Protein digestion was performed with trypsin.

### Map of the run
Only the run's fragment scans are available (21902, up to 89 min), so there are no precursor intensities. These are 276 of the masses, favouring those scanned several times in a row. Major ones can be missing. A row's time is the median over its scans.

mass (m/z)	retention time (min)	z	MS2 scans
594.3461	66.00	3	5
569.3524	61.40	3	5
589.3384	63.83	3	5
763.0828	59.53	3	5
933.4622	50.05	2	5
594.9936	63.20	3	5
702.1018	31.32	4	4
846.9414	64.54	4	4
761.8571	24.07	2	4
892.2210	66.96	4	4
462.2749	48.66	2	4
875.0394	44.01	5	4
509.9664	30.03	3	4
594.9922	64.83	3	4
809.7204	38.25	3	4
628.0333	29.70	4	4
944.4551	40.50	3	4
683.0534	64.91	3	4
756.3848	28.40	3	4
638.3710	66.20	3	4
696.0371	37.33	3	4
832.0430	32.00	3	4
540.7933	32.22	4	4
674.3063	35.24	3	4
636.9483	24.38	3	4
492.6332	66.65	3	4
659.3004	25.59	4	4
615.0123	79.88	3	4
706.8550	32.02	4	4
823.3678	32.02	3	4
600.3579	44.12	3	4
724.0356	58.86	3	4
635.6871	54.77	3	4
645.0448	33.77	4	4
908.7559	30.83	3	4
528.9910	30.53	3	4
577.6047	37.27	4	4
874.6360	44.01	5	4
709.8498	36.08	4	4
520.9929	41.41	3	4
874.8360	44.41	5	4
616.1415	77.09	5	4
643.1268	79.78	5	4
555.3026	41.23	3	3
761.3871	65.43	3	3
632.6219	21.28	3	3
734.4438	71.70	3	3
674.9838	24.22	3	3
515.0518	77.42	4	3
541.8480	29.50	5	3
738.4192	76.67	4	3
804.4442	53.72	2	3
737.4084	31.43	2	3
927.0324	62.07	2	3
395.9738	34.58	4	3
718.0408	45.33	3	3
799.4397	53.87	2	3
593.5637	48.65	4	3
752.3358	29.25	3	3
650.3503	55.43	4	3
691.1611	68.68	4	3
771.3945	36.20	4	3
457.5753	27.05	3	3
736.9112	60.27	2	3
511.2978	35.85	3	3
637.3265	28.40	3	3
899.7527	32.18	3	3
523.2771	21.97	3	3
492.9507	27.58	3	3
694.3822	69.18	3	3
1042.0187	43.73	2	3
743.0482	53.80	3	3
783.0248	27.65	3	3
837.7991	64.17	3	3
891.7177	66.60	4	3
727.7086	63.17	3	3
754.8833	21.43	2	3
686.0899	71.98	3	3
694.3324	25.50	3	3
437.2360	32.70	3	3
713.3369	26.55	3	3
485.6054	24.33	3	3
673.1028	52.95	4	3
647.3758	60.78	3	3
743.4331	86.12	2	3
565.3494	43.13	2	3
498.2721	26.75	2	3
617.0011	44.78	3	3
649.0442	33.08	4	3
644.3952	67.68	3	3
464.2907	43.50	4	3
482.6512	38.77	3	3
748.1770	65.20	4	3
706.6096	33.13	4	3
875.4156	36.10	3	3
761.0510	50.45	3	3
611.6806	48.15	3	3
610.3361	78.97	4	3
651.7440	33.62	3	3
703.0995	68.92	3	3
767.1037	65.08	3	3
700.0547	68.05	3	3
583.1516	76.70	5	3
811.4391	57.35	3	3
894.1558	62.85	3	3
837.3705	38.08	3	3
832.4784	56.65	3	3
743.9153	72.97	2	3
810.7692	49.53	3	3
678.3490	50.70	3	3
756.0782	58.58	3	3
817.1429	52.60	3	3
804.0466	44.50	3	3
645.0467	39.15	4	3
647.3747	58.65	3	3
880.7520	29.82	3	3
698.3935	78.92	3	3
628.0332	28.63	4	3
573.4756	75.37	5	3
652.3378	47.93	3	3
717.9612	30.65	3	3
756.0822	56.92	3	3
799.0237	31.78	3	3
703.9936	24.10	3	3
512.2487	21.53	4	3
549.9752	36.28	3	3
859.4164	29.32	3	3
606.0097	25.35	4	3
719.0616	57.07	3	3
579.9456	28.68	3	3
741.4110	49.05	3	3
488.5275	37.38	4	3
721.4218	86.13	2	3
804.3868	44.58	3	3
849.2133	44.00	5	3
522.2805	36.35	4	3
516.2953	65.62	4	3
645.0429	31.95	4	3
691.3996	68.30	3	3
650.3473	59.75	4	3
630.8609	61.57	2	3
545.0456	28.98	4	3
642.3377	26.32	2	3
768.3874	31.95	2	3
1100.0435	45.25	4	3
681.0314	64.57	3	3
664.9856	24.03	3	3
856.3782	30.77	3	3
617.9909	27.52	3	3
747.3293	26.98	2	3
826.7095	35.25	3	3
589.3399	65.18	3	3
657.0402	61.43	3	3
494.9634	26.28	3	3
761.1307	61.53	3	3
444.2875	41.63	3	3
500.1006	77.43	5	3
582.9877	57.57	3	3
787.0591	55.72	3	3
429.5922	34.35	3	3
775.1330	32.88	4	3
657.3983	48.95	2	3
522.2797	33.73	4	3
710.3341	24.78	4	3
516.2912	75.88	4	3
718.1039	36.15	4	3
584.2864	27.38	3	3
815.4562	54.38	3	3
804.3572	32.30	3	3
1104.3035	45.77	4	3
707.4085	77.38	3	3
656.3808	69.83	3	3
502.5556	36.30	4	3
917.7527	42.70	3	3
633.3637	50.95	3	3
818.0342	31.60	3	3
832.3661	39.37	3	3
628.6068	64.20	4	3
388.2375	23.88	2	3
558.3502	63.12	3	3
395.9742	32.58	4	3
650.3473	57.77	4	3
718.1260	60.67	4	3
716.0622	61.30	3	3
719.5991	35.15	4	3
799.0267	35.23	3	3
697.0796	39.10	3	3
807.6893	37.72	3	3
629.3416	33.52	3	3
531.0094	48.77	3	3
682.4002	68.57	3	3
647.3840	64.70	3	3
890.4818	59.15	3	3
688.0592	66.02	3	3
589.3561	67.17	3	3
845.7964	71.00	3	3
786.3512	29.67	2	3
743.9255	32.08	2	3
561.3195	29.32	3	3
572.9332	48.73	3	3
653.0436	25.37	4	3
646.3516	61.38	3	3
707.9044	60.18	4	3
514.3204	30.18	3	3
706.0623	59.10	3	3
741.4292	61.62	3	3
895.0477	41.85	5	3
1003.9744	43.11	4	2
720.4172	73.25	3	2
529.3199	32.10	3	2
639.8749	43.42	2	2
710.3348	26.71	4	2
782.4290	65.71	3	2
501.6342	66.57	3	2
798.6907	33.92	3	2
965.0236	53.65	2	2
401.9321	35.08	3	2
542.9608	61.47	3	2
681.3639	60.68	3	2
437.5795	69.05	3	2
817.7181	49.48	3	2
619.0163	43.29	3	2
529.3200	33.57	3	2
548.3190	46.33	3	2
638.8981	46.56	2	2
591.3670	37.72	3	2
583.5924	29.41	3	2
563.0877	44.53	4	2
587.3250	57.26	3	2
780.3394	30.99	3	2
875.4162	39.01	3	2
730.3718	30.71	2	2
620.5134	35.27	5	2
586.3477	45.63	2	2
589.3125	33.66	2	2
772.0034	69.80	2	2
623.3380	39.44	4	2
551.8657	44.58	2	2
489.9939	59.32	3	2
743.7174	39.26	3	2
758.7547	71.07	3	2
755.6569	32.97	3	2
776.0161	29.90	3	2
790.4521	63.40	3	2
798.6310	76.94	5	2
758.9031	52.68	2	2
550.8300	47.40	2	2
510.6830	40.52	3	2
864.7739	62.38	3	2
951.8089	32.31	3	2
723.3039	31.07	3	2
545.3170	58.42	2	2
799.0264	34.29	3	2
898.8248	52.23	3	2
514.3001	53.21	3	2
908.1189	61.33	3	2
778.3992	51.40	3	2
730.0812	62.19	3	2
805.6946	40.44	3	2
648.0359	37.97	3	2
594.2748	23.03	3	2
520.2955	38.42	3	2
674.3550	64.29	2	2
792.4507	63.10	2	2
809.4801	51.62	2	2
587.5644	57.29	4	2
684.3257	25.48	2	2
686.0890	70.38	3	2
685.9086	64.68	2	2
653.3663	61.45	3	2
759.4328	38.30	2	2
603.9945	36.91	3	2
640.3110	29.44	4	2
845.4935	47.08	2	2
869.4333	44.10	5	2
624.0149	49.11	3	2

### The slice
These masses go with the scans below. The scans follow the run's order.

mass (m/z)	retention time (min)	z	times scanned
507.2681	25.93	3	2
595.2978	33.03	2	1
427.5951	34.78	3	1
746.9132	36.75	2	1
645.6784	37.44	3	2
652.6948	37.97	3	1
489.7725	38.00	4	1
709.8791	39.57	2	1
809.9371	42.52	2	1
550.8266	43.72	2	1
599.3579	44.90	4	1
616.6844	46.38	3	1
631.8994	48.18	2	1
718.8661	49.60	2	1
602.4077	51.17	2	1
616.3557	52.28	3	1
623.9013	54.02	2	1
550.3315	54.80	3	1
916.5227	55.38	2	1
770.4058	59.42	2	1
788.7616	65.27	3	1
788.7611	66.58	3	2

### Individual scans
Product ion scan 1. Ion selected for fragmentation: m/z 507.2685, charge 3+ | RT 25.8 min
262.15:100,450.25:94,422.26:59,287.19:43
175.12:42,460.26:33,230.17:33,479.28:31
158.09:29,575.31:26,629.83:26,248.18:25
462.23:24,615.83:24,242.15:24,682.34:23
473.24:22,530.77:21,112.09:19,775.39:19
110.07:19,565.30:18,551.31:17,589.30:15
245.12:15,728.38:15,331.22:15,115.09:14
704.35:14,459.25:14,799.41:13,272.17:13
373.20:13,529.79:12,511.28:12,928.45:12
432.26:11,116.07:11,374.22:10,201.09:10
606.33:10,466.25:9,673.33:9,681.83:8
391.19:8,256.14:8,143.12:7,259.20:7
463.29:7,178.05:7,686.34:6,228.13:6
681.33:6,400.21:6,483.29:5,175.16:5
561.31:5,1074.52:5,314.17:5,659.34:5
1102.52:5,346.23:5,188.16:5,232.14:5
Explained peaks:
| m/z | ion |
|---|---|
| 175.12 | y1 +R |
| 262.15 | y2 +S |
| 391.19 | y3 +E |
| 462.23 | y4 +A |
| 575.31 | y5 +L |
| 704.35 | y6 +E |
| 775.39 | y7 +A |
| 466.25 | y8++ +R |
| 530.77 | y9++ +E |
| 331.22 | b1 +(+229.16)-T |
| 460.26 | b2 +E |
| 589.30 | b3 +E |
| 373.20 | b4++ +R |
| 473.24 | b6++ +AE |
| 529.79 | b7++ +L |
| 565.30 | b8++ +A |
| 629.83 | b9++ +E |
| 158.09 | y1-NH3 |
| 245.12 | y2-NH3 |
| 686.34 | y6-H2O |
| 728.38 | b4-NH3 |
| 799.41 | b5-NH3 |
| 400.21 | b5-NH3++ |
| 928.45 | b6-NH3 |
| 432.26 | a2 |
| 561.31 | a3 |
| 201.09 | internal AE |
| 314.17 | internal AEL |
| 112.09 | imm R-NH3 |
| 230.17 | whole tag |
Top candidate: (+229.16)-TEERAELAESR 99%

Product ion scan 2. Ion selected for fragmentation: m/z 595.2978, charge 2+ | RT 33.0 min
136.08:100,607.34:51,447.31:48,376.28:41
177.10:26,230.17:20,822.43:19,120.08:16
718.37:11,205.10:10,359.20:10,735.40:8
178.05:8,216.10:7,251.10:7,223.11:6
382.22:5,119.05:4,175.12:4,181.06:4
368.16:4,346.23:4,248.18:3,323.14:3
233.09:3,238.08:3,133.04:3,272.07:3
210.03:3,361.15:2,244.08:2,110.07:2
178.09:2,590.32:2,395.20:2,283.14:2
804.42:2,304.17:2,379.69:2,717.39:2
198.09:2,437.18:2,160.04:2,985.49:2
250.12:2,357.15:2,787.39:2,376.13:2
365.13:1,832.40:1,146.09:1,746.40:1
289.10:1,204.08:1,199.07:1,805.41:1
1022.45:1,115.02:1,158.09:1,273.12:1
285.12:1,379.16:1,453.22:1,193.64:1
Explained peaks:
| m/z | ion |
|---|---|
| 376.28 | y1 +K(+229.16) |
| 447.31 | y2 +A |
| 607.34 | y3 +C(+57.02) |
| 735.40 | y4 +Q |
| 822.43 | y5 +S |
| 985.49 | y6 +Y |
| 205.10 | b2 +GF |
| 368.16 | b3 +Y |
| 590.32 | y3-NH3 |
| 717.39 | y4-H2O |
| 718.37 | y4-NH3 |
| 804.42 | y5-H2O |
| 805.41 | y5-NH3 |
| 437.18 | b4-H2O |
| 177.10 | a2 |
| 198.09 | internal SQ-H2O |
| 216.10 | internal SQ |
| 223.11 | internal YS-CO |
| 233.09 | internal YS-H2O |
| 251.10 | internal YS |
| 289.10 | internal QC(+57.02) |
| 361.15 | internal YSQ-H2O |
| 376.13 | internal SQC(+57.02) |
| 379.16 | internal YSQ |
| 120.08 | imm F |
| 133.04 | imm C(cam) |
| 136.08 | imm Y |
| 230.17 | whole tag |
Top candidate: GFYSQC(+57.02)AK(+229.16) 99%

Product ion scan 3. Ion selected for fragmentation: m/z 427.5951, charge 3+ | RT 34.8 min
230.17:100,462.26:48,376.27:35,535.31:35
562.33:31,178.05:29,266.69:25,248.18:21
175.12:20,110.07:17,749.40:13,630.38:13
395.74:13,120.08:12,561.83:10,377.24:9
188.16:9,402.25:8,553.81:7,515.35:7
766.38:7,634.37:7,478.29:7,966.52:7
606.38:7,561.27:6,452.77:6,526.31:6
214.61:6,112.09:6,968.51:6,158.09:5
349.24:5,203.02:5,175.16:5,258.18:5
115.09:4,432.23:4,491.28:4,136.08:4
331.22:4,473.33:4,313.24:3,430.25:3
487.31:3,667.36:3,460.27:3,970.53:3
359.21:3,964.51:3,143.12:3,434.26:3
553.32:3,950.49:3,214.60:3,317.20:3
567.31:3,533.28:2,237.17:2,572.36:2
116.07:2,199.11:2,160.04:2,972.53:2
Explained peaks:
| m/z | ion |
|---|---|
| 376.27 | y1 +K(+229.16) |
| 266.69 | y2++ +R |
| 402.25 | y5++ +GVD |
| 452.77 | y6++ +T |
| 377.24 | b1 +(+229.16)-F |
| 478.29 | b2 +T |
| 535.31 | b3 +G |
| 634.37 | b4 +V |
| 749.40 | b5 +D |
| 515.35 | y2-NH3 |
| 258.18 | y2-NH3++ |
| 630.38 | y3-NH3 |
| 460.27 | b2-H2O |
| 349.24 | a1 |
| 606.38 | a4 |
| 112.09 | imm R-NH3 |
| 120.08 | imm F |
| 230.17 | whole tag |
Top candidate: (+229.16)-FTGVDRK(+229.16) 99%

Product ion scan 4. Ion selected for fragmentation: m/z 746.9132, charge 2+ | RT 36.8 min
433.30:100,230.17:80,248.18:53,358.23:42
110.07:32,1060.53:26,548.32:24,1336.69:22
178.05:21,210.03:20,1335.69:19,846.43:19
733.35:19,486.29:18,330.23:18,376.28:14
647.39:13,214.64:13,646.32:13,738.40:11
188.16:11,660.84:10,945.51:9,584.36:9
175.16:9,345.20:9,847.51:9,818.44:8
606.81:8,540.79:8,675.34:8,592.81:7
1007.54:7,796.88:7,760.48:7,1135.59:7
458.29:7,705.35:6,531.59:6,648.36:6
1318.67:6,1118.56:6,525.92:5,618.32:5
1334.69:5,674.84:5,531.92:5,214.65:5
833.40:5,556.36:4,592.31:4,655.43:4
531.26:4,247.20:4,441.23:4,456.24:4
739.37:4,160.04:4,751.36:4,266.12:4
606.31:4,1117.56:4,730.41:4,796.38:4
Explained peaks:
| m/z | ion |
|---|---|
| 376.28 | y1 +K(+229.16) |
| 433.30 | y2 +G |
| 548.32 | y3 +D |
| 647.39 | y4 +V |
| 760.48 | y5 +L |
| 847.51 | y6 +S |
| 1007.54 | y7 +C(+57.02) |
| 1135.59 | y8 +Q |
| 358.23 | b1 +(+229.16)-Q |
| 486.29 | b2 +Q |
| 646.32 | b3 +C(+57.02) |
| 733.35 | b4 +S |
| 846.43 | b5 +L |
| 945.51 | b6 +V |
| 1060.53 | b7 +D |
| 1117.56 | b8 +G |
| 1118.56 | y8-NH3 |
| 330.23 | a1 |
| 458.29 | a2 |
| 618.32 | a3 |
| 705.35 | a4 |
| 818.44 | a5 |
| 738.40 | prec-NH3++ |
| 230.17 | whole tag |
Top candidate: (+229.16)-QQC(+57.02)SLVDGK(+229.16) 99%

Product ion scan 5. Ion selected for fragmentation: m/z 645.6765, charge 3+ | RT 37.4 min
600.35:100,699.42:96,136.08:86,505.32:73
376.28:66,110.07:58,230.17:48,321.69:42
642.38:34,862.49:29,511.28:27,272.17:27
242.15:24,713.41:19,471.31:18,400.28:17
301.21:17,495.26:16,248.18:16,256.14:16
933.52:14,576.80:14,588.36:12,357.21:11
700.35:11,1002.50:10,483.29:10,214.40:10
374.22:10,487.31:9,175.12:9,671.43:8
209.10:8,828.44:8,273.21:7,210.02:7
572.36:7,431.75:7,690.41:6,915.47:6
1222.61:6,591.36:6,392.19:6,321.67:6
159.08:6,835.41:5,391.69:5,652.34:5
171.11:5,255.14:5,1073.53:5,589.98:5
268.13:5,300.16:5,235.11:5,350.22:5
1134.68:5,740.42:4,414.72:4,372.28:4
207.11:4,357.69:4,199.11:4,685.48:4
Explained peaks:
| m/z | ion |
|---|---|
| 376.28 | y1 +K(+229.16) |
| 505.32 | y2 +E |
| 642.38 | y3 +H |
| 321.69 | y3++ |
| 713.41 | y4 +A |
| 357.21 | y4++ |
| 828.44 | y5 +D |
| 414.72 | y5++ |
| 915.47 | y6 +S |
| 1002.50 | y7 +S |
| 1073.53 | y8 +A |
| 301.21 | b1 +(+229.16)-A |
| 400.28 | b2 +V |
| 471.31 | b3 +A |
| 600.35 | b4 +E |
| 699.42 | b5 +V |
| 862.49 | b6 +Y |
| 933.52 | b7 +A |
| 1222.61 | b10 +SSD |
| 487.31 | y2-H2O |
| 273.21 | a1 |
| 372.28 | a2 |
| 572.36 | a4 |
| 671.43 | a5 |
| 159.08 | internal AS |
| 171.11 | internal VA |
| 207.11 | internal YA-CO |
| 209.10 | internal AH |
| 235.11 | internal YA |
| 300.16 | internal VAE |
| 110.07 | imm H |
| 136.08 | imm Y |
| 230.17 | whole tag |
Top candidate: (+229.16)-AVAEVYASSDAHEK(+229.16) 99%

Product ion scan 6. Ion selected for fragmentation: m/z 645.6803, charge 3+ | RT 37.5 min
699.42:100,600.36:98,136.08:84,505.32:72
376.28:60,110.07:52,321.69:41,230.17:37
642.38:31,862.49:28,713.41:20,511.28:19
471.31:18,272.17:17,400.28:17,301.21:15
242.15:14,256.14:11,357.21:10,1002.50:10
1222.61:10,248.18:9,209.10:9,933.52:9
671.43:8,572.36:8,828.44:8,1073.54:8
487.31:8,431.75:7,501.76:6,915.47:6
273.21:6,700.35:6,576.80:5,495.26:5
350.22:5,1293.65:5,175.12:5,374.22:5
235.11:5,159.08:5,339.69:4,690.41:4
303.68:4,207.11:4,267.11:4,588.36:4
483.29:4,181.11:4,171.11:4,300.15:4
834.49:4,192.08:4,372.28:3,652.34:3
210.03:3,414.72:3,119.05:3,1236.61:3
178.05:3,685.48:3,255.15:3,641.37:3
The same precursor as scan 5 and at about the same time. Shared peaks include scan 5's y3++, y4, y4++, y5, y5++, y6, y7 and y8.
Explained peaks:
| m/z | ion |
|---|---|
| 376.28 | y1 +K(+229.16) |
| 505.32 | y2 +E |
| 642.38 | y3 +H |
| 321.69 | y3++ |
| 713.41 | y4 +A |
| 357.21 | y4++ |
| 828.44 | y5 +D |
| 414.72 | y5++ |
| 915.47 | y6 +S |
| 1002.50 | y7 +S |
| 501.76 | y7++ |
| 1073.54 | y8 +A |
| 1236.61 | y9 +Y |
| 301.21 | b1 +(+229.16)-A |
| 400.28 | b2 +V |
| 471.31 | b3 +A |
| 600.36 | b4 +E |
| 699.42 | b5 +V |
| 862.49 | b6 +Y |
| 933.52 | b7 +A |
| 1222.61 | b10 +SSD |
| 1293.65 | b11 +A |
| 487.31 | y2-H2O |
| 273.21 | a1 |
| 372.28 | a2 |
| 572.36 | a4 |
| 671.43 | a5 |
| 834.49 | a6 |
| 159.08 | internal AS |
| 171.11 | internal VA |
| 181.11 | internal AH-CO |
| 207.11 | internal YA-CO |
| 209.10 | internal AH |
| 235.11 | internal YA |
| 267.11 | internal HE |
| 300.15 | internal VAE |
| 110.07 | imm H |
| 136.08 | imm Y |
| 230.17 | whole tag |
Top candidate: (+229.16)-AVAEVYASSDAHEK(+229.16) 99%

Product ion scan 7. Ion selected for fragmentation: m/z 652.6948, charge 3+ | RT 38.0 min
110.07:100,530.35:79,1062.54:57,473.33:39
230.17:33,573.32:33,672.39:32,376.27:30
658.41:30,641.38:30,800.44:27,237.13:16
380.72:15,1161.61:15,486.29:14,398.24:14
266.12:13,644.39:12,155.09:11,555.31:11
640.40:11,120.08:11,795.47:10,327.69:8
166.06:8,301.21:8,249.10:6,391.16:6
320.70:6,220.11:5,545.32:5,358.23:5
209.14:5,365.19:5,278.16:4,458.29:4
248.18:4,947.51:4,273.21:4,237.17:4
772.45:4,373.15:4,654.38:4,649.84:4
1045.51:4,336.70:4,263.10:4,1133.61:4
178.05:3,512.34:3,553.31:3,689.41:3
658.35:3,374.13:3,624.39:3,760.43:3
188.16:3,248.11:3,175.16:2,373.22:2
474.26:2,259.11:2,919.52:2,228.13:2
Explained peaks:
| m/z | ion |
|---|---|
| 376.27 | y1 +K(+229.16) |
| 473.33 | y2 +P |
| 237.17 | y2++ |
| 530.35 | y3 +G |
| 658.41 | y4 +Q |
| 795.47 | y5 +H |
| 398.24 | y5++ |
| 301.21 | b1 +(+229.16)-A |
| 358.23 | b2 +G |
| 486.29 | b3 +Q |
| 573.32 | b4 +S |
| 672.39 | b5 +V |
| 800.44 | b6 +Q |
| 947.51 | b7 +F |
| 1062.54 | b8 +D |
| 1161.61 | b9 +V |
| 649.84 | b10++ +H |
| 512.34 | y3-H2O |
| 640.40 | y4-H2O |
| 641.38 | y4-NH3 |
| 555.31 | b4-H2O |
| 654.38 | b5-H2O |
| 1045.51 | b8-NH3 |
| 273.21 | a1 |
| 458.29 | a3 |
| 545.32 | a4 |
| 644.39 | a5 |
| 772.45 | a6 |
| 919.52 | a7 |
| 1133.61 | a9 |
| 209.14 | internal VH-CO |
| 228.13 | internal VQ |
| 237.13 | internal VH |
| 263.10 | internal FD |
| 266.12 | internal HQ |
| 365.19 | internal VHQ |
| 391.16 | internal QFD |
| 110.07 | imm H |
| 120.08 | imm F |
| 230.17 | whole tag |
Top candidate: (+229.16)-AGQSVQFDVHQGPK(+229.16) 99%

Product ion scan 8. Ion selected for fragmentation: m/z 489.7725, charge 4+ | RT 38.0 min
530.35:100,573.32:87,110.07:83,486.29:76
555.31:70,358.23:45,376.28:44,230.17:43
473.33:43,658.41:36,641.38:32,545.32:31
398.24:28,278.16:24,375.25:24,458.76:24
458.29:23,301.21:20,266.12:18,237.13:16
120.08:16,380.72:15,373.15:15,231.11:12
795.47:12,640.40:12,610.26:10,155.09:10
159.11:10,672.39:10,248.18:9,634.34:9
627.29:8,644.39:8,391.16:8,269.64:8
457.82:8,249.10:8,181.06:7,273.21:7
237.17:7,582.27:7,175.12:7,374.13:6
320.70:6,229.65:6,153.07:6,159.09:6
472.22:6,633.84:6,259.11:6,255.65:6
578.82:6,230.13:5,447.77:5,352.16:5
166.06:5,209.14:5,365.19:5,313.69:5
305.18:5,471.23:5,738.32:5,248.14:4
The same neutral mass as scan 7, in a different charge state and at about the same time. Shared peaks include that scan's b5, y1, y2, y2++, y3, y4, y5 and y5++.
Explained peaks:
| m/z | ion |
|---|---|
| 376.28 | y1 +K(+229.16) |
| 473.33 | y2 +P |
| 237.17 | y2++ |
| 530.35 | y3 +G |
| 658.41 | y4 +Q |
| 795.47 | y5 +H |
| 398.24 | y5++ |
| 447.77 | y6++ +V |
| 578.82 | y8++ +FD |
| 301.21 | b1 +(+229.16)-A |
| 358.23 | b2 +G |
| 486.29 | b3 +Q |
| 573.32 | b4 +S |
| 672.39 | b5 +V |
| 640.40 | y4-H2O |
| 641.38 | y4-NH3 |
| 633.84 | y9-H2O++ |
| 634.34 | y9-NH3++ |
| 555.31 | b4-H2O |
| 273.21 | a1 |
| 458.29 | a3 |
| 545.32 | a4 |
| 644.39 | a5 |
| 209.14 | internal VH-CO |
| 237.13 | internal VH |
| 266.12 | internal HQ |
| 352.16 | internal DVH |
| 365.19 | internal VHQ |
| 391.16 | internal QFD |
| 110.07 | imm H |
| 120.08 | imm F |
| 230.17 | whole tag |
Top candidate: (+229.16)-AGQSVQFDVHQGPK(+229.16) 99%

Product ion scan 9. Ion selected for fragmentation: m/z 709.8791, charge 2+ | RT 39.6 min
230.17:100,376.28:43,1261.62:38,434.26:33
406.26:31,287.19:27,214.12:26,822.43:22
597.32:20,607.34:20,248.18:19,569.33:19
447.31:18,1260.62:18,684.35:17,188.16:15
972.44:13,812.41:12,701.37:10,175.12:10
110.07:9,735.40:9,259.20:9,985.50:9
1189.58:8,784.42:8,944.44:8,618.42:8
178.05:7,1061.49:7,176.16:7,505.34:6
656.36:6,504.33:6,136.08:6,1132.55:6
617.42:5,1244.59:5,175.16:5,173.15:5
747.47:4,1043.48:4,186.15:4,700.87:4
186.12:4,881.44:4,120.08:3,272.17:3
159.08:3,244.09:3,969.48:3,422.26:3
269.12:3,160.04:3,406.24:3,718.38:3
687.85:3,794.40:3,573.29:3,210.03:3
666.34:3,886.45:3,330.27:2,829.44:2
Compared with scan 2, this peptide measures about 229.16 Da heavier. Shared peaks include that scan's y1, y2, y3, y4, y5 and y6. Moved by the same mass: that scan's b2 to 434.26, b3 to 597.32.
Explained peaks:
| m/z | ion |
|---|---|
| 376.28 | y1 +K(+229.16) |
| 447.31 | y2 +A |
| 607.34 | y3 +C(+57.02) |
| 735.40 | y4 +Q |
| 822.43 | y5 +S |
| 985.50 | y6 +Y |
| 1132.55 | y7 +F |
| 287.19 | b1 +(+229.16)-G |
| 434.26 | b2 +F |
| 597.32 | b3 +Y |
| 684.35 | b4 +S |
| 812.41 | b5 +Q |
| 972.44 | b6 +C(+57.02) |
| 1043.48 | b7 +A |
| 718.38 | y4-NH3 |
| 666.34 | b4-H2O |
| 794.40 | b5-H2O |
| 259.20 | a1 |
| 406.26 | a2 |
| 569.33 | a3 |
| 656.36 | a4 |
| 784.42 | a5 |
| 944.44 | a6 |
| 700.87 | prec-H2O++ |
| 120.08 | imm F |
| 136.08 | imm Y |
| 230.17 | whole tag |
Top candidate: (+229.16)-GFYSQC(+57.02)AK(+229.16) 99%

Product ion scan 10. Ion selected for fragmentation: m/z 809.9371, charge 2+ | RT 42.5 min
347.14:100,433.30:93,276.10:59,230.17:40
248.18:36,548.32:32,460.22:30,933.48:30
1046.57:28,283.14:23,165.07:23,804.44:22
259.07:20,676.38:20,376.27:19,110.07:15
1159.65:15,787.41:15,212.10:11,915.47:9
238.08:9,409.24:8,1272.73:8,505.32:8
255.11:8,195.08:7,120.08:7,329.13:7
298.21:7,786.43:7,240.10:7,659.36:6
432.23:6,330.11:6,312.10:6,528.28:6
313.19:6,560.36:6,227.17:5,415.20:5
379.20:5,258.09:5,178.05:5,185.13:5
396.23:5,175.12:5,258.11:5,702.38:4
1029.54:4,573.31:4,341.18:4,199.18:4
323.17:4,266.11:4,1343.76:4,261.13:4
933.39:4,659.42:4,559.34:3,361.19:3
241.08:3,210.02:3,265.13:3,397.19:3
Explained peaks:
| m/z | ion |
|---|---|
| 376.27 | y1 +K(+229.16) |
| 433.30 | y2 +G |
| 548.32 | y3 +D |
| 676.38 | y4 +Q |
| 804.44 | y5 +Q |
| 933.48 | y6 +E |
| 1046.57 | y7 +L |
| 1159.65 | y8 +L |
| 1272.73 | y9 +L |
| 1343.76 | y10 +A |
| 276.10 | b2 +M(+15.99)Q |
| 347.14 | b3 +A |
| 460.22 | b4 +L |
| 573.31 | b5 +L |
| 659.36 | y4-NH3 |
| 786.43 | y5-H2O |
| 787.41 | y5-NH3 |
| 915.47 | y6-H2O |
| 1029.54 | y7-NH3 |
| 212.10 | b2-CH4SO |
| 258.09 | b2-H2O |
| 259.07 | b2-NH3 |
| 283.14 | b3-CH4SO |
| 329.13 | b3-H2O |
| 330.11 | b3-NH3 |
| 396.23 | b4-CH4SO |
| 432.23 | a4 |
| 185.13 | internal AL |
| 199.18 | internal LL-CO |
| 227.17 | internal LL |
| 240.10 | internal EQ-H2O |
| 258.11 | internal EQ |
| 298.21 | internal ALL |
| 313.19 | internal QAL |
| 230.17 | whole tag |
Top candidate: M(+15.99)QALLLEQQDGK(+229.16) 99%

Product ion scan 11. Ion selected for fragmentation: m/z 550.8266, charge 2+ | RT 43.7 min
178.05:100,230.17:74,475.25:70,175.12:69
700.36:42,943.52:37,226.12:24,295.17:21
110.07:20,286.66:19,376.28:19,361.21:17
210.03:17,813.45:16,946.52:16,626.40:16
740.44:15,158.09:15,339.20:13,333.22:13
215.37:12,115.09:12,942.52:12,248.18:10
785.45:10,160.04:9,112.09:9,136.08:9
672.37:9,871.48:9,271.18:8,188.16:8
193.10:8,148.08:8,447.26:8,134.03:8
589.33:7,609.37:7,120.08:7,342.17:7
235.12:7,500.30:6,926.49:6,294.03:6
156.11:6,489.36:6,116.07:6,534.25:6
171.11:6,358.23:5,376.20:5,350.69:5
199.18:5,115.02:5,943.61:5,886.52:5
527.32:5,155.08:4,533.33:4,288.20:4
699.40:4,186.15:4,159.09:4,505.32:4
Explained peaks:
| m/z | ion |
|---|---|
| 175.12 | y1 +R |
| 288.20 | y2 +L |
| 626.40 | y5 +PQL |
| 740.44 | y6 +N |
| 361.21 | b1 +(+229.16)-M |
| 475.25 | b2 +N |
| 700.36 | b4 +PQ |
| 813.45 | b5 +L |
| 158.09 | y1-NH3 |
| 271.18 | y2-NH3 |
| 609.37 | y5-NH3 |
| 333.22 | a1 |
| 447.26 | a2 |
| 672.37 | a4 |
| 785.45 | a5 |
| 339.20 | internal PQL |
| 112.09 | imm R-NH3 |
| 230.17 | whole tag |
Top candidate: (+229.16)-MNPQLLR 95%

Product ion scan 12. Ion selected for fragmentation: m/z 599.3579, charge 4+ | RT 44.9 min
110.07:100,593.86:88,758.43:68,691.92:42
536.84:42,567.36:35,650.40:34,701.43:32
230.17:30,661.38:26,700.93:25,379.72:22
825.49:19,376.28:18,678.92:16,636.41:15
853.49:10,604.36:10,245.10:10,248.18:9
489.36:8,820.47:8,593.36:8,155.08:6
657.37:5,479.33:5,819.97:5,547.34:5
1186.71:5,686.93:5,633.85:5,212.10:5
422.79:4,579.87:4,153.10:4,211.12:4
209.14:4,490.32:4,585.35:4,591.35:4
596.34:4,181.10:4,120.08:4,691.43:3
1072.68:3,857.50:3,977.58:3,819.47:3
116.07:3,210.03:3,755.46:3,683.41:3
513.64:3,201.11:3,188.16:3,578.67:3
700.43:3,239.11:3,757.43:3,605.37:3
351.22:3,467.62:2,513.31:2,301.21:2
Explained peaks:
| m/z | ion |
|---|---|
| 376.28 | y1 +K(+229.16) |
| 490.32 | y2 +N |
| 547.34 | y3 +G |
| 604.36 | y4 +G |
| 661.38 | y5 +G |
| 758.43 | y6 +P |
| 379.72 | y6++ |
| 857.50 | y7 +V |
| 422.79 | b4++ |
| 479.33 | b5++ +L |
| 1072.68 | b6 +D |
| 536.84 | b6++ |
| 1186.71 | b7 +N |
| 593.86 | b7++ |
| 650.40 | b8++ +I |
| 700.93 | b9++ +T |
| 513.31 | b10+++ +H |
| 596.34 | y10-NH3++ |
| 585.35 | b7-NH3++ |
| 691.92 | b9-H2O++ |
| 155.08 | internal PG |
| 211.12 | internal TH-CO |
| 212.10 | internal PGG |
| 239.11 | internal TH |
| 110.07 | imm H |
| 230.17 | whole tag |
| 513.64 | b10+++ iso1 |
| 701.43 | b9++ iso1 |
Top candidate: (+229.16)-K(+229.16)IGSLDNITHVPGGGNK(+229.16) 99%

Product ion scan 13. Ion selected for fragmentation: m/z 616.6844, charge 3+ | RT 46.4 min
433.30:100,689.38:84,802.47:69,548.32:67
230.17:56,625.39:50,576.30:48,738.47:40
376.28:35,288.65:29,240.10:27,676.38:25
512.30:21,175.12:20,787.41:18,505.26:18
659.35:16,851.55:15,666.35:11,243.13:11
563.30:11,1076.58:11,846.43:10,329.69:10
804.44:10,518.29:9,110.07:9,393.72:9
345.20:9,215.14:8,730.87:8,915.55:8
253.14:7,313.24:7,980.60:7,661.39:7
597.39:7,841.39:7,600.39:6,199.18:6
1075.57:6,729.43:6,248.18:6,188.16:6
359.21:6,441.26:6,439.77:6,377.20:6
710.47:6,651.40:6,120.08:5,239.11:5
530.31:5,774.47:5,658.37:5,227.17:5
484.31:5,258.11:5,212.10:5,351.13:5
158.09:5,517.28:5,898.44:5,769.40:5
Compared with scan 10, this peptide measures about 229.17 Da heavier. Shared peaks include scan 10's y1, y2, y3, y4 and y5. Moved by the same mass: scan 10's b2 to 505.26, b3 to 576.30, b4 to 689.38, b5 to 802.47.
Explained peaks:
| m/z | ion |
|---|---|
| 376.28 | y1 +K(+229.16) |
| 433.30 | y2 +G |
| 548.32 | y3 +D |
| 676.38 | y4 +Q |
| 804.44 | y5 +Q |
| 377.20 | b1 +(+229.16)-M(+15.99) |
| 505.26 | b2 +Q |
| 576.30 | b3 +A |
| 689.38 | b4 +L |
| 802.47 | b5 +L |
| 915.55 | b6 +L |
| 530.31 | y3-H2O |
| 658.37 | y4-H2O |
| 659.35 | y4-NH3 |
| 329.69 | y4-H2O++ |
| 787.41 | y5-NH3 |
| 393.72 | y5-H2O++ |
| 441.26 | b2-CH4SO |
| 512.30 | b3-CH4SO |
| 625.39 | b4-CH4SO |
| 738.47 | b5-CH4SO |
| 851.55 | b6-CH4SO |
| 980.60 | b7-CH4SO |
| 661.39 | a4 |
| 774.47 | a5 |
| 199.18 | internal LL-CO |
| 215.14 | internal LE-CO |
| 227.17 | internal LL |
| 240.10 | internal EQ-H2O |
| 243.13 | internal LE |
| 258.11 | internal EQ |
| 230.17 | whole tag |
Top candidate: (+229.16)-M(+15.99)QALLLEQQDGK(+229.16) 85%; or (+229.16)-M(+15.99)QALILEQQDGK(+229.16) 10%
The I/L forms fit the peaks equally well.

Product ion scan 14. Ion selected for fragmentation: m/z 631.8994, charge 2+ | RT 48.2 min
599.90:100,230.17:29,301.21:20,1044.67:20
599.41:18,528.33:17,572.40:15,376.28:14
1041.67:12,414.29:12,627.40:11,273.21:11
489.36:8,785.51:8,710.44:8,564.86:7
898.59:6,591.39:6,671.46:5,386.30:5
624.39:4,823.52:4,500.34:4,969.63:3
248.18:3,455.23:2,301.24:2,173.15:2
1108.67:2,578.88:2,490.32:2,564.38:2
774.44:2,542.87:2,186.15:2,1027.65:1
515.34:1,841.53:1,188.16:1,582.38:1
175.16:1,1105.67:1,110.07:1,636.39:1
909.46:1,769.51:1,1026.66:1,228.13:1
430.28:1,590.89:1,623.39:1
Explained peaks:
| m/z | ion |
|---|---|
| 376.28 | y1 +K(+229.16) |
| 489.36 | y2 +L |
| 636.39 | y3 +M(+15.99) |
| 301.21 | b1 +(+229.16)-A |
| 414.29 | b2 +L |
| 528.33 | b3 +N |
| 627.40 | b4 +V |
| 774.44 | b5 +M(+15.99) |
| 572.40 | y3-CH4SO |
| 671.46 | y4-CH4SO |
| 785.51 | y5-CH4SO |
| 898.59 | y6-CH4SO |
| 710.44 | b5-CH4SO |
| 823.52 | b6-CH4SO |
| 273.21 | a1 |
| 386.30 | a2 |
| 500.34 | a3 |
| 599.41 | a4 |
| 599.90 | prec-CH4SO++ |
| 623.39 | prec-NH3++ |
| 230.17 | whole tag |
Top candidate: (+229.16)-ALNVM(+15.99)LK(+229.16) 99%

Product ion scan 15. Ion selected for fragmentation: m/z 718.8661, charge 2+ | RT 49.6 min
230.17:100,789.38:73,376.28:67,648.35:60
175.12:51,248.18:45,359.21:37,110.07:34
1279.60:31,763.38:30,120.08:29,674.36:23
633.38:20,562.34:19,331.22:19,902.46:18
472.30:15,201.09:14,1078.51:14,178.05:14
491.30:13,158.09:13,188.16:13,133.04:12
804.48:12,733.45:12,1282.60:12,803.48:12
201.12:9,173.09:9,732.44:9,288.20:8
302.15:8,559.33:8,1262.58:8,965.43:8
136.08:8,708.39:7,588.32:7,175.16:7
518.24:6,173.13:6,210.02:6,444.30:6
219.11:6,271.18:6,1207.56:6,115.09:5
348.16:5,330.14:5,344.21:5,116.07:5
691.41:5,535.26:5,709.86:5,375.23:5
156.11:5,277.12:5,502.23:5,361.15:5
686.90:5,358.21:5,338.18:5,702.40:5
Explained peaks:
| m/z | ion |
|---|---|
| 175.12 | y1 +R |
| 288.20 | y2 +L |
| 375.23 | y3 +S |
| 535.26 | y4 +C(+57.02) |
| 648.35 | y5 +L |
| 763.38 | y6 +D |
| 965.43 | y8 +SD |
| 1078.51 | y9 +L |
| 359.21 | b1 +(+229.16)-E |
| 472.30 | b2 +L |
| 559.33 | b3 +S |
| 674.36 | b4 +D |
| 789.38 | b5 +D |
| 902.46 | b6 +L |
| 158.09 | y1-NH3 |
| 271.18 | y2-NH3 |
| 358.21 | y3-NH3 |
| 518.24 | y4-NH3 |
| 331.22 | a1 |
| 444.30 | a2 |
| 709.86 | prec-H2O++ |
| 361.15 | internal LC(+57.02)S |
| 133.04 | imm C(cam) |
| 230.17 | whole tag |
Top candidate: (+229.16)-ELSDDLC(+57.02)SLR 99%

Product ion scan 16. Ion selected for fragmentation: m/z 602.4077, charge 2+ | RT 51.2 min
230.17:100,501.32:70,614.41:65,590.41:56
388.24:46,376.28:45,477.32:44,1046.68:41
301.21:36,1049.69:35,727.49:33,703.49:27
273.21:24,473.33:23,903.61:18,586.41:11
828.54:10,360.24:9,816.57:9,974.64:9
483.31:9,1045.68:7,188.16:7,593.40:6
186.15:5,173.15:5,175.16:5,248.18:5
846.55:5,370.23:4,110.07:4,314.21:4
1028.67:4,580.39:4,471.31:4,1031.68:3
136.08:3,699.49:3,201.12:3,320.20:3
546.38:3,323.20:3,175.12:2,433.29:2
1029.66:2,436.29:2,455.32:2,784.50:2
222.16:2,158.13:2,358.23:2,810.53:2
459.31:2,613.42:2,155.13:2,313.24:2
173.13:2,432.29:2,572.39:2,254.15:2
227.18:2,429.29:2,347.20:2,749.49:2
Explained peaks:
| m/z | ion |
|---|---|
| 376.28 | y1 +K(+229.16) |
| 477.32 | y2 +T |
| 590.41 | y3 +L |
| 703.49 | y4 +I |
| 816.57 | y5 +L |
| 903.61 | y6 +S |
| 301.21 | b1 +(+229.16)-A |
| 388.24 | b2 +S |
| 501.32 | b3 +L |
| 614.41 | b4 +I |
| 727.49 | b5 +L |
| 828.54 | b6 +T |
| 459.31 | y2-H2O |
| 572.39 | y3-H2O |
| 370.23 | b2-H2O |
| 483.31 | b3-H2O |
| 810.53 | b6-H2O |
| 273.21 | a1 |
| 360.24 | a2 |
| 473.33 | a3 |
| 586.41 | a4 |
| 699.49 | a5 |
| 593.40 | prec-H2O++ |
| 173.13 | internal SL-CO |
| 201.12 | internal SL |
| 227.18 | internal LI |
| 314.21 | internal SLI |
| 230.17 | whole tag |
Top candidate: (+229.16)-ASLILTK(+229.16) 99%

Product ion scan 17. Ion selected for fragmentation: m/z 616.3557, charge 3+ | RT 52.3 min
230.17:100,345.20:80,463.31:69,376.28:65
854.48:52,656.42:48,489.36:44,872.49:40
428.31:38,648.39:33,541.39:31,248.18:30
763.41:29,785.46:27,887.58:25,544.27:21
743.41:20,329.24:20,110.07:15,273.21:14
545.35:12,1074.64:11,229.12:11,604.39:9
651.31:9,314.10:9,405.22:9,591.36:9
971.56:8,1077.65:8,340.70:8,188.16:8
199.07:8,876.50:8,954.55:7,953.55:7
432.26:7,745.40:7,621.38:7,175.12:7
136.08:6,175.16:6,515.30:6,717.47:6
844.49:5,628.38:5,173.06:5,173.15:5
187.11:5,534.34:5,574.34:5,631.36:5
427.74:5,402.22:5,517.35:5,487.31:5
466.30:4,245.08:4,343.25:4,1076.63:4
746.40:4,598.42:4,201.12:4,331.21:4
Explained peaks:
| m/z | ion |
|---|---|
| 376.28 | y1 +K(+229.16) |
| 463.31 | y2 +S |
| 591.36 | y3 +Q |
| 648.39 | y4 +G |
| 763.41 | y5 +D |
| 876.50 | y6 +I |
| 329.24 | b1 +(+229.16)-V |
| 428.31 | b2 +V |
| 541.39 | b3 +I |
| 656.42 | b4 +D |
| 785.46 | b5 +E |
| 872.49 | b6 +S |
| 971.56 | b7 +V |
| 574.34 | y3-NH3 |
| 631.36 | y4-NH3 |
| 745.40 | y5-H2O |
| 854.48 | b6-H2O |
| 953.55 | b7-H2O |
| 844.49 | a6 |
| 173.06 | internal DG |
| 187.11 | internal SV |
| 201.12 | internal ID-CO |
| 229.12 | internal ID |
| 245.08 | internal DE |
| 230.17 | whole tag |
| 954.55 | b7-H2O iso1 |
Top candidate: (+229.16)-VVIDESVIDGQSK(+229.16) 99%

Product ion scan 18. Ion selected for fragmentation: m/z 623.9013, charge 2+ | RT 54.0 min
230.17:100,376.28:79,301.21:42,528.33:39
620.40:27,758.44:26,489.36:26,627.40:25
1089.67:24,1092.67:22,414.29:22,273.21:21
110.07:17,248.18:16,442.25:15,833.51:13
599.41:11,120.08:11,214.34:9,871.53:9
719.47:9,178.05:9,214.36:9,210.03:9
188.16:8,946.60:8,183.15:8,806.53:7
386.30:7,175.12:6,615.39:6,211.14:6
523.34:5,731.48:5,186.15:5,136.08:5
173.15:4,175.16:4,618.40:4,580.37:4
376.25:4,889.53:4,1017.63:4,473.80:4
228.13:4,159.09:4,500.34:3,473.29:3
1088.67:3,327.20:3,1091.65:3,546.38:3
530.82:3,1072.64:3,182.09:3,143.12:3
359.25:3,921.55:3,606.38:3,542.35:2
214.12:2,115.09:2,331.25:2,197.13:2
Compared with scan 14, this peptide measures about 16.00 Da lighter. The peaks in common include scan 14's b1, b2, b3, b4, y1 and y2. Shifted by that mass: that scan's b5 to 758.44, y3 to 620.40.
Explained peaks:
| m/z | ion |
|---|---|
| 376.28 | y1 +K(+229.16) |
| 489.36 | y2 +L |
| 620.40 | y3 +M |
| 719.47 | y4 +V |
| 833.51 | y5 +N |
| 946.60 | y6 +L |
| 473.80 | y6++ |
| 301.21 | b1 +(+229.16)-A |
| 414.29 | b2 +L |
| 528.33 | b3 +N |
| 627.40 | b4 +V |
| 758.44 | b5 +M |
| 871.53 | b6 +L |
| 359.25 | y1-NH3 |
| 273.21 | a1 |
| 386.30 | a2 |
| 500.34 | a3 |
| 599.41 | a4 |
| 615.39 | prec-NH3++ |
| 214.12 | internal NV |
| 228.13 | internal LN |
| 327.20 | internal LNV |
| 230.17 | whole tag |
Top candidate: (+229.16)-ALNVMLK(+229.16) 99%

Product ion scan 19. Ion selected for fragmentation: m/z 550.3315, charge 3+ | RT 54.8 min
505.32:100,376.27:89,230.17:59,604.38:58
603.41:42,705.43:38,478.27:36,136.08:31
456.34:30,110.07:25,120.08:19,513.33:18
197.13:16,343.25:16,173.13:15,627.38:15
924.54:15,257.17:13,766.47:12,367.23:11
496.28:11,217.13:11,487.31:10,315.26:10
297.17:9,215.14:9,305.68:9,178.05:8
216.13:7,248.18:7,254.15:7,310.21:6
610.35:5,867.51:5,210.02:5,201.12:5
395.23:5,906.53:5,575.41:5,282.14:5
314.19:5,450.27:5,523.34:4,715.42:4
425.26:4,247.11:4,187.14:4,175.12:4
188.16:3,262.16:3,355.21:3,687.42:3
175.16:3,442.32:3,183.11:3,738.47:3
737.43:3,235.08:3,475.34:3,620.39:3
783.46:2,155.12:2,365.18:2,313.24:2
Explained peaks: no ion series assigned
Top candidate: unassigned
Seems to contain ions of: (+229.16)-ILFYTGVNHK(+229.16)/3 at m/z 550.66, with y1 376.27, b2 456.34, y2 513.33, b3 603.41, y3 627.38, b4 766.47, y5 783.46, b6 924.54

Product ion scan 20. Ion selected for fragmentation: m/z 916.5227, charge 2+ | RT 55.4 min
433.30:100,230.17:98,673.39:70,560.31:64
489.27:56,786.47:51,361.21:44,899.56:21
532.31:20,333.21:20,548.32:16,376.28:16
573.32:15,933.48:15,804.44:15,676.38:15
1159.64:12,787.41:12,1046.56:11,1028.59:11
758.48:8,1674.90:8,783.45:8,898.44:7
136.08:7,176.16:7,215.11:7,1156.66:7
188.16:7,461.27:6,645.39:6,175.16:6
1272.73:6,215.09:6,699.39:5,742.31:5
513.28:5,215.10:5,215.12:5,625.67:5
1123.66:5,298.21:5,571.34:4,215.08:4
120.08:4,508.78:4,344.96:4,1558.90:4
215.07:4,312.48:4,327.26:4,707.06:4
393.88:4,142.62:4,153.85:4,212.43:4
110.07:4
Compared with scan 13, this peptide measures about 16.00 Da lighter. The peaks in common include scan 13's y1, y2, y3, y4 and y5. Shifted by that mass: that scan's b1 to 361.21, b2 to 489.27, b3 to 560.31, b4 to 673.39, b5 to 786.47.
Explained peaks:
| m/z | ion |
|---|---|
| 376.28 | y1 +K(+229.16) |
| 433.30 | y2 +G |
| 548.32 | y3 +D |
| 676.38 | y4 +Q |
| 804.44 | y5 +Q |
| 933.48 | y6 +E |
| 1046.56 | y7 +L |
| 1159.64 | y8 +L |
| 1272.73 | y9 +L |
| 361.21 | b1 +(+229.16)-M |
| 489.27 | b2 +Q |
| 560.31 | b3 +A |
| 673.39 | b4 +L |
| 786.47 | b5 +L |
| 899.56 | b6 +L |
| 1028.59 | b7 +E |
| 1156.66 | b8 +Q |
| 787.41 | y5-NH3 |
| 333.21 | a1 |
| 461.27 | a2 |
| 532.31 | a3 |
| 645.39 | a4 |
| 758.48 | a5 |
| 298.21 | internal ALL |
| 230.17 | whole tag |
Top candidate: (+229.16)-MQALLLEQQDGK(+229.16) 85%; or (+229.16)-MQALILEQQDGK(+229.16) 10%
The I/L forms fit the peaks equally well.

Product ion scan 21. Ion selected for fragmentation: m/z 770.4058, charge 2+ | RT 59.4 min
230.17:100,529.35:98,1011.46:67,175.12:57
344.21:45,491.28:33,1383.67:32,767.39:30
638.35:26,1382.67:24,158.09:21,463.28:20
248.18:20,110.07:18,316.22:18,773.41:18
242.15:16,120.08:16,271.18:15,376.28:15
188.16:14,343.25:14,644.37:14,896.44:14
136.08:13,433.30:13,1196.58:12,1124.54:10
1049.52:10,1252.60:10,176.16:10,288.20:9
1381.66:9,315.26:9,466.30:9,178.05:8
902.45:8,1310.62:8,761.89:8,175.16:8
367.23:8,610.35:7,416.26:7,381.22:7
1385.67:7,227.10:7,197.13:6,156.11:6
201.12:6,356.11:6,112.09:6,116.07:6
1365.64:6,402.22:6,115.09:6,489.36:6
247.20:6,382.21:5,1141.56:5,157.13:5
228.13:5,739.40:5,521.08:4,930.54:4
Explained peaks:
| m/z | ion |
|---|---|
| 175.12 | y1 +R |
| 288.20 | y2 +I |
| 416.26 | y3 +Q |
| 529.35 | y4 +L |
| 644.37 | y5 +D |
| 773.41 | y6 +E |
| 902.45 | y7 +E |
| 1049.52 | y8 +F |
| 1196.58 | y9 +F |
| 344.21 | b1 +(+229.16)-N |
| 491.28 | b2 +F |
| 638.35 | b3 +F |
| 767.39 | b4 +E |
| 896.44 | b5 +E |
| 1011.46 | b6 +D |
| 1124.54 | b7 +L |
| 1252.60 | b8 +Q |
| 158.09 | y1-NH3 |
| 271.18 | y2-NH3 |
| 316.22 | a1 |
| 463.28 | a2 |
| 610.35 | a3 |
| 739.40 | a4 |
| 761.89 | prec-NH3++ |
| 242.15 | internal LQ |
| 112.09 | imm R-NH3 |
| 120.08 | imm F |
| 230.17 | whole tag |
Top candidate: (+229.16)-NFFEEDLQIR 99%

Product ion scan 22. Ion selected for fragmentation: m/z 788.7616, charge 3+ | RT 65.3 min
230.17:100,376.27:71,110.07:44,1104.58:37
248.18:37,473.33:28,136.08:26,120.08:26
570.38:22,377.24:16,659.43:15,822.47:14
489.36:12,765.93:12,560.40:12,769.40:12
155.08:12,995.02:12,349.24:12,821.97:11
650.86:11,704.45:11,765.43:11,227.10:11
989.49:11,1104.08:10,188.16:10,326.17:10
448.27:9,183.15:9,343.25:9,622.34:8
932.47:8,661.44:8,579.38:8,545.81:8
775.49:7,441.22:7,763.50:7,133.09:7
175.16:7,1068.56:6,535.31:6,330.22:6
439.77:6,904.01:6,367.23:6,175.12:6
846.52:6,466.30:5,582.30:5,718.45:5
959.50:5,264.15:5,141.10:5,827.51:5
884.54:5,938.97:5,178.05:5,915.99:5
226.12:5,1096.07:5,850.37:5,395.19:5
Explained peaks:
| m/z | ion |
|---|---|
| 376.27 | y1 +K(+229.16) |
| 489.36 | y2 +L |
| 560.40 | y3 +A |
| 704.45 | y5 +GS |
| 775.49 | y6 +A |
| 846.52 | y7 +A |
| 377.24 | b1 +(+229.16)-F |
| 448.27 | b2 +A |
| 535.31 | b3 +S |
| 622.34 | b4 +S |
| 769.40 | b5 +F |
| 932.47 | b6 +Y |
| 989.49 | b7 +G |
| 349.24 | a1 |
| 120.08 | imm F |
| 136.08 | imm Y |
| 230.17 | whole tag |
Top candidate: (+229.16)-FASSFYGPFREAAGSALK(+229.16) 99%

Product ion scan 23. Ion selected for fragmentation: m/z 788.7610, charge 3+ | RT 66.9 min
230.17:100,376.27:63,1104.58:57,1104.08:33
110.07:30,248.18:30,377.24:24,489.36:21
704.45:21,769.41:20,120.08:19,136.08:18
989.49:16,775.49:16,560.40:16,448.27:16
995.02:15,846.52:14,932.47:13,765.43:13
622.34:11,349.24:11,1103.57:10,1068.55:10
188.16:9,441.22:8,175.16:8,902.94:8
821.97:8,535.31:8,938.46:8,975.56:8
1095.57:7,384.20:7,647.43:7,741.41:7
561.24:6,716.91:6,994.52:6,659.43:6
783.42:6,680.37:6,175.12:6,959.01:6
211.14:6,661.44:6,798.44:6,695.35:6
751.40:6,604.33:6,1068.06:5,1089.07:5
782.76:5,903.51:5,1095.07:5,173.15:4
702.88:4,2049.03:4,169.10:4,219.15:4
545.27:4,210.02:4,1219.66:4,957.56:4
Same precursor as scan 22, but 2 min later. Shared peaks include that scan's b6, b7, y1, y2, y3, y5, y6 and y7.
Explained peaks:
| m/z | ion |
|---|---|
| 376.27 | y1 +K(+229.16) |
| 489.36 | y2 +L |
| 560.40 | y3 +A |
| 647.43 | y4 +S |
| 704.45 | y5 +G |
| 775.49 | y6 +A |
| 846.52 | y7 +A |
| 975.56 | y8 +E |
| 716.91 | y12++ |
| 798.44 | y13++ +Y |
| 959.01 | y16++ +SSF |
| 994.52 | y17++ +A |
| 377.24 | b1 +(+229.16)-F |
| 448.27 | b2 +A |
| 535.31 | b3 +S |
| 622.34 | b4 +S |
| 769.41 | b5 +F |
| 932.47 | b6 +Y |
| 989.49 | b7 +G |
| 695.35 | b10++ +PFR |
| 902.94 | b15++ |
| 938.46 | b16++ +A |
| 957.56 | y8-H2O |
| 604.33 | b4-H2O |
| 751.40 | b5-H2O |
| 349.24 | a1 |
| 741.41 | a5 |
| 782.76 | prec-H2O+++ |
| 120.08 | imm F |
| 136.08 | imm Y |
| 230.17 | whole tag |
| 995.02 | y17++ iso1 |
Top candidate: (+229.16)-FASSFYGPFREAAGSALK(+229.16) 99%

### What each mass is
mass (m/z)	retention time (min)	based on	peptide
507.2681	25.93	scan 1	(+229.16)-TEERAELAESR
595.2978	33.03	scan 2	GFYSQC(+57.02)AK(+229.16)
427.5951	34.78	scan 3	(+229.16)-FTGVDRK(+229.16)
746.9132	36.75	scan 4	(+229.16)-QQC(+57.02)SLVDGK(+229.16)
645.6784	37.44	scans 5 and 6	(+229.16)-AVAEVYASSDAHEK(+229.16)
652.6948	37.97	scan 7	(+229.16)-AGQSVQFDVHQGPK(+229.16)
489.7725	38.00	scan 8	(+229.16)-AGQSVQFDVHQGPK(+229.16)
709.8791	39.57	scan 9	(+229.16)-GFYSQC(+57.02)AK(+229.16)
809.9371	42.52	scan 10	M(+15.99)QALLLEQQDGK(+229.16)
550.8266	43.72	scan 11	(+229.16)-MNPQLLR
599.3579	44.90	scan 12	(+229.16)-K(+229.16)IGSLDNITHVPGGGNK(+229.16)
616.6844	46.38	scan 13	(+229.16)-M(+15.99)QALLLEQQDGK(+229.16)
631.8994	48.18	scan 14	(+229.16)-ALNVM(+15.99)LK(+229.16)
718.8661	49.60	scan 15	(+229.16)-ELSDDLC(+57.02)SLR
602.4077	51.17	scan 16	(+229.16)-ASLILTK(+229.16)
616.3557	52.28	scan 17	(+229.16)-VVIDESVIDGQSK(+229.16)
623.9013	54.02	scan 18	(+229.16)-ALNVMLK(+229.16)
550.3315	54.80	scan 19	unknown
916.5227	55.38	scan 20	(+229.16)-MQALLLEQQDGK(+229.16)
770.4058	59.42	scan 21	(+229.16)-NFFEEDLQIR
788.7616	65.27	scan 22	(+229.16)-FASSFYGPFREAAGSALK(+229.16)
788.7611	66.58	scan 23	(+229.16)-FASSFYGPFREAAGSALK(+229.16)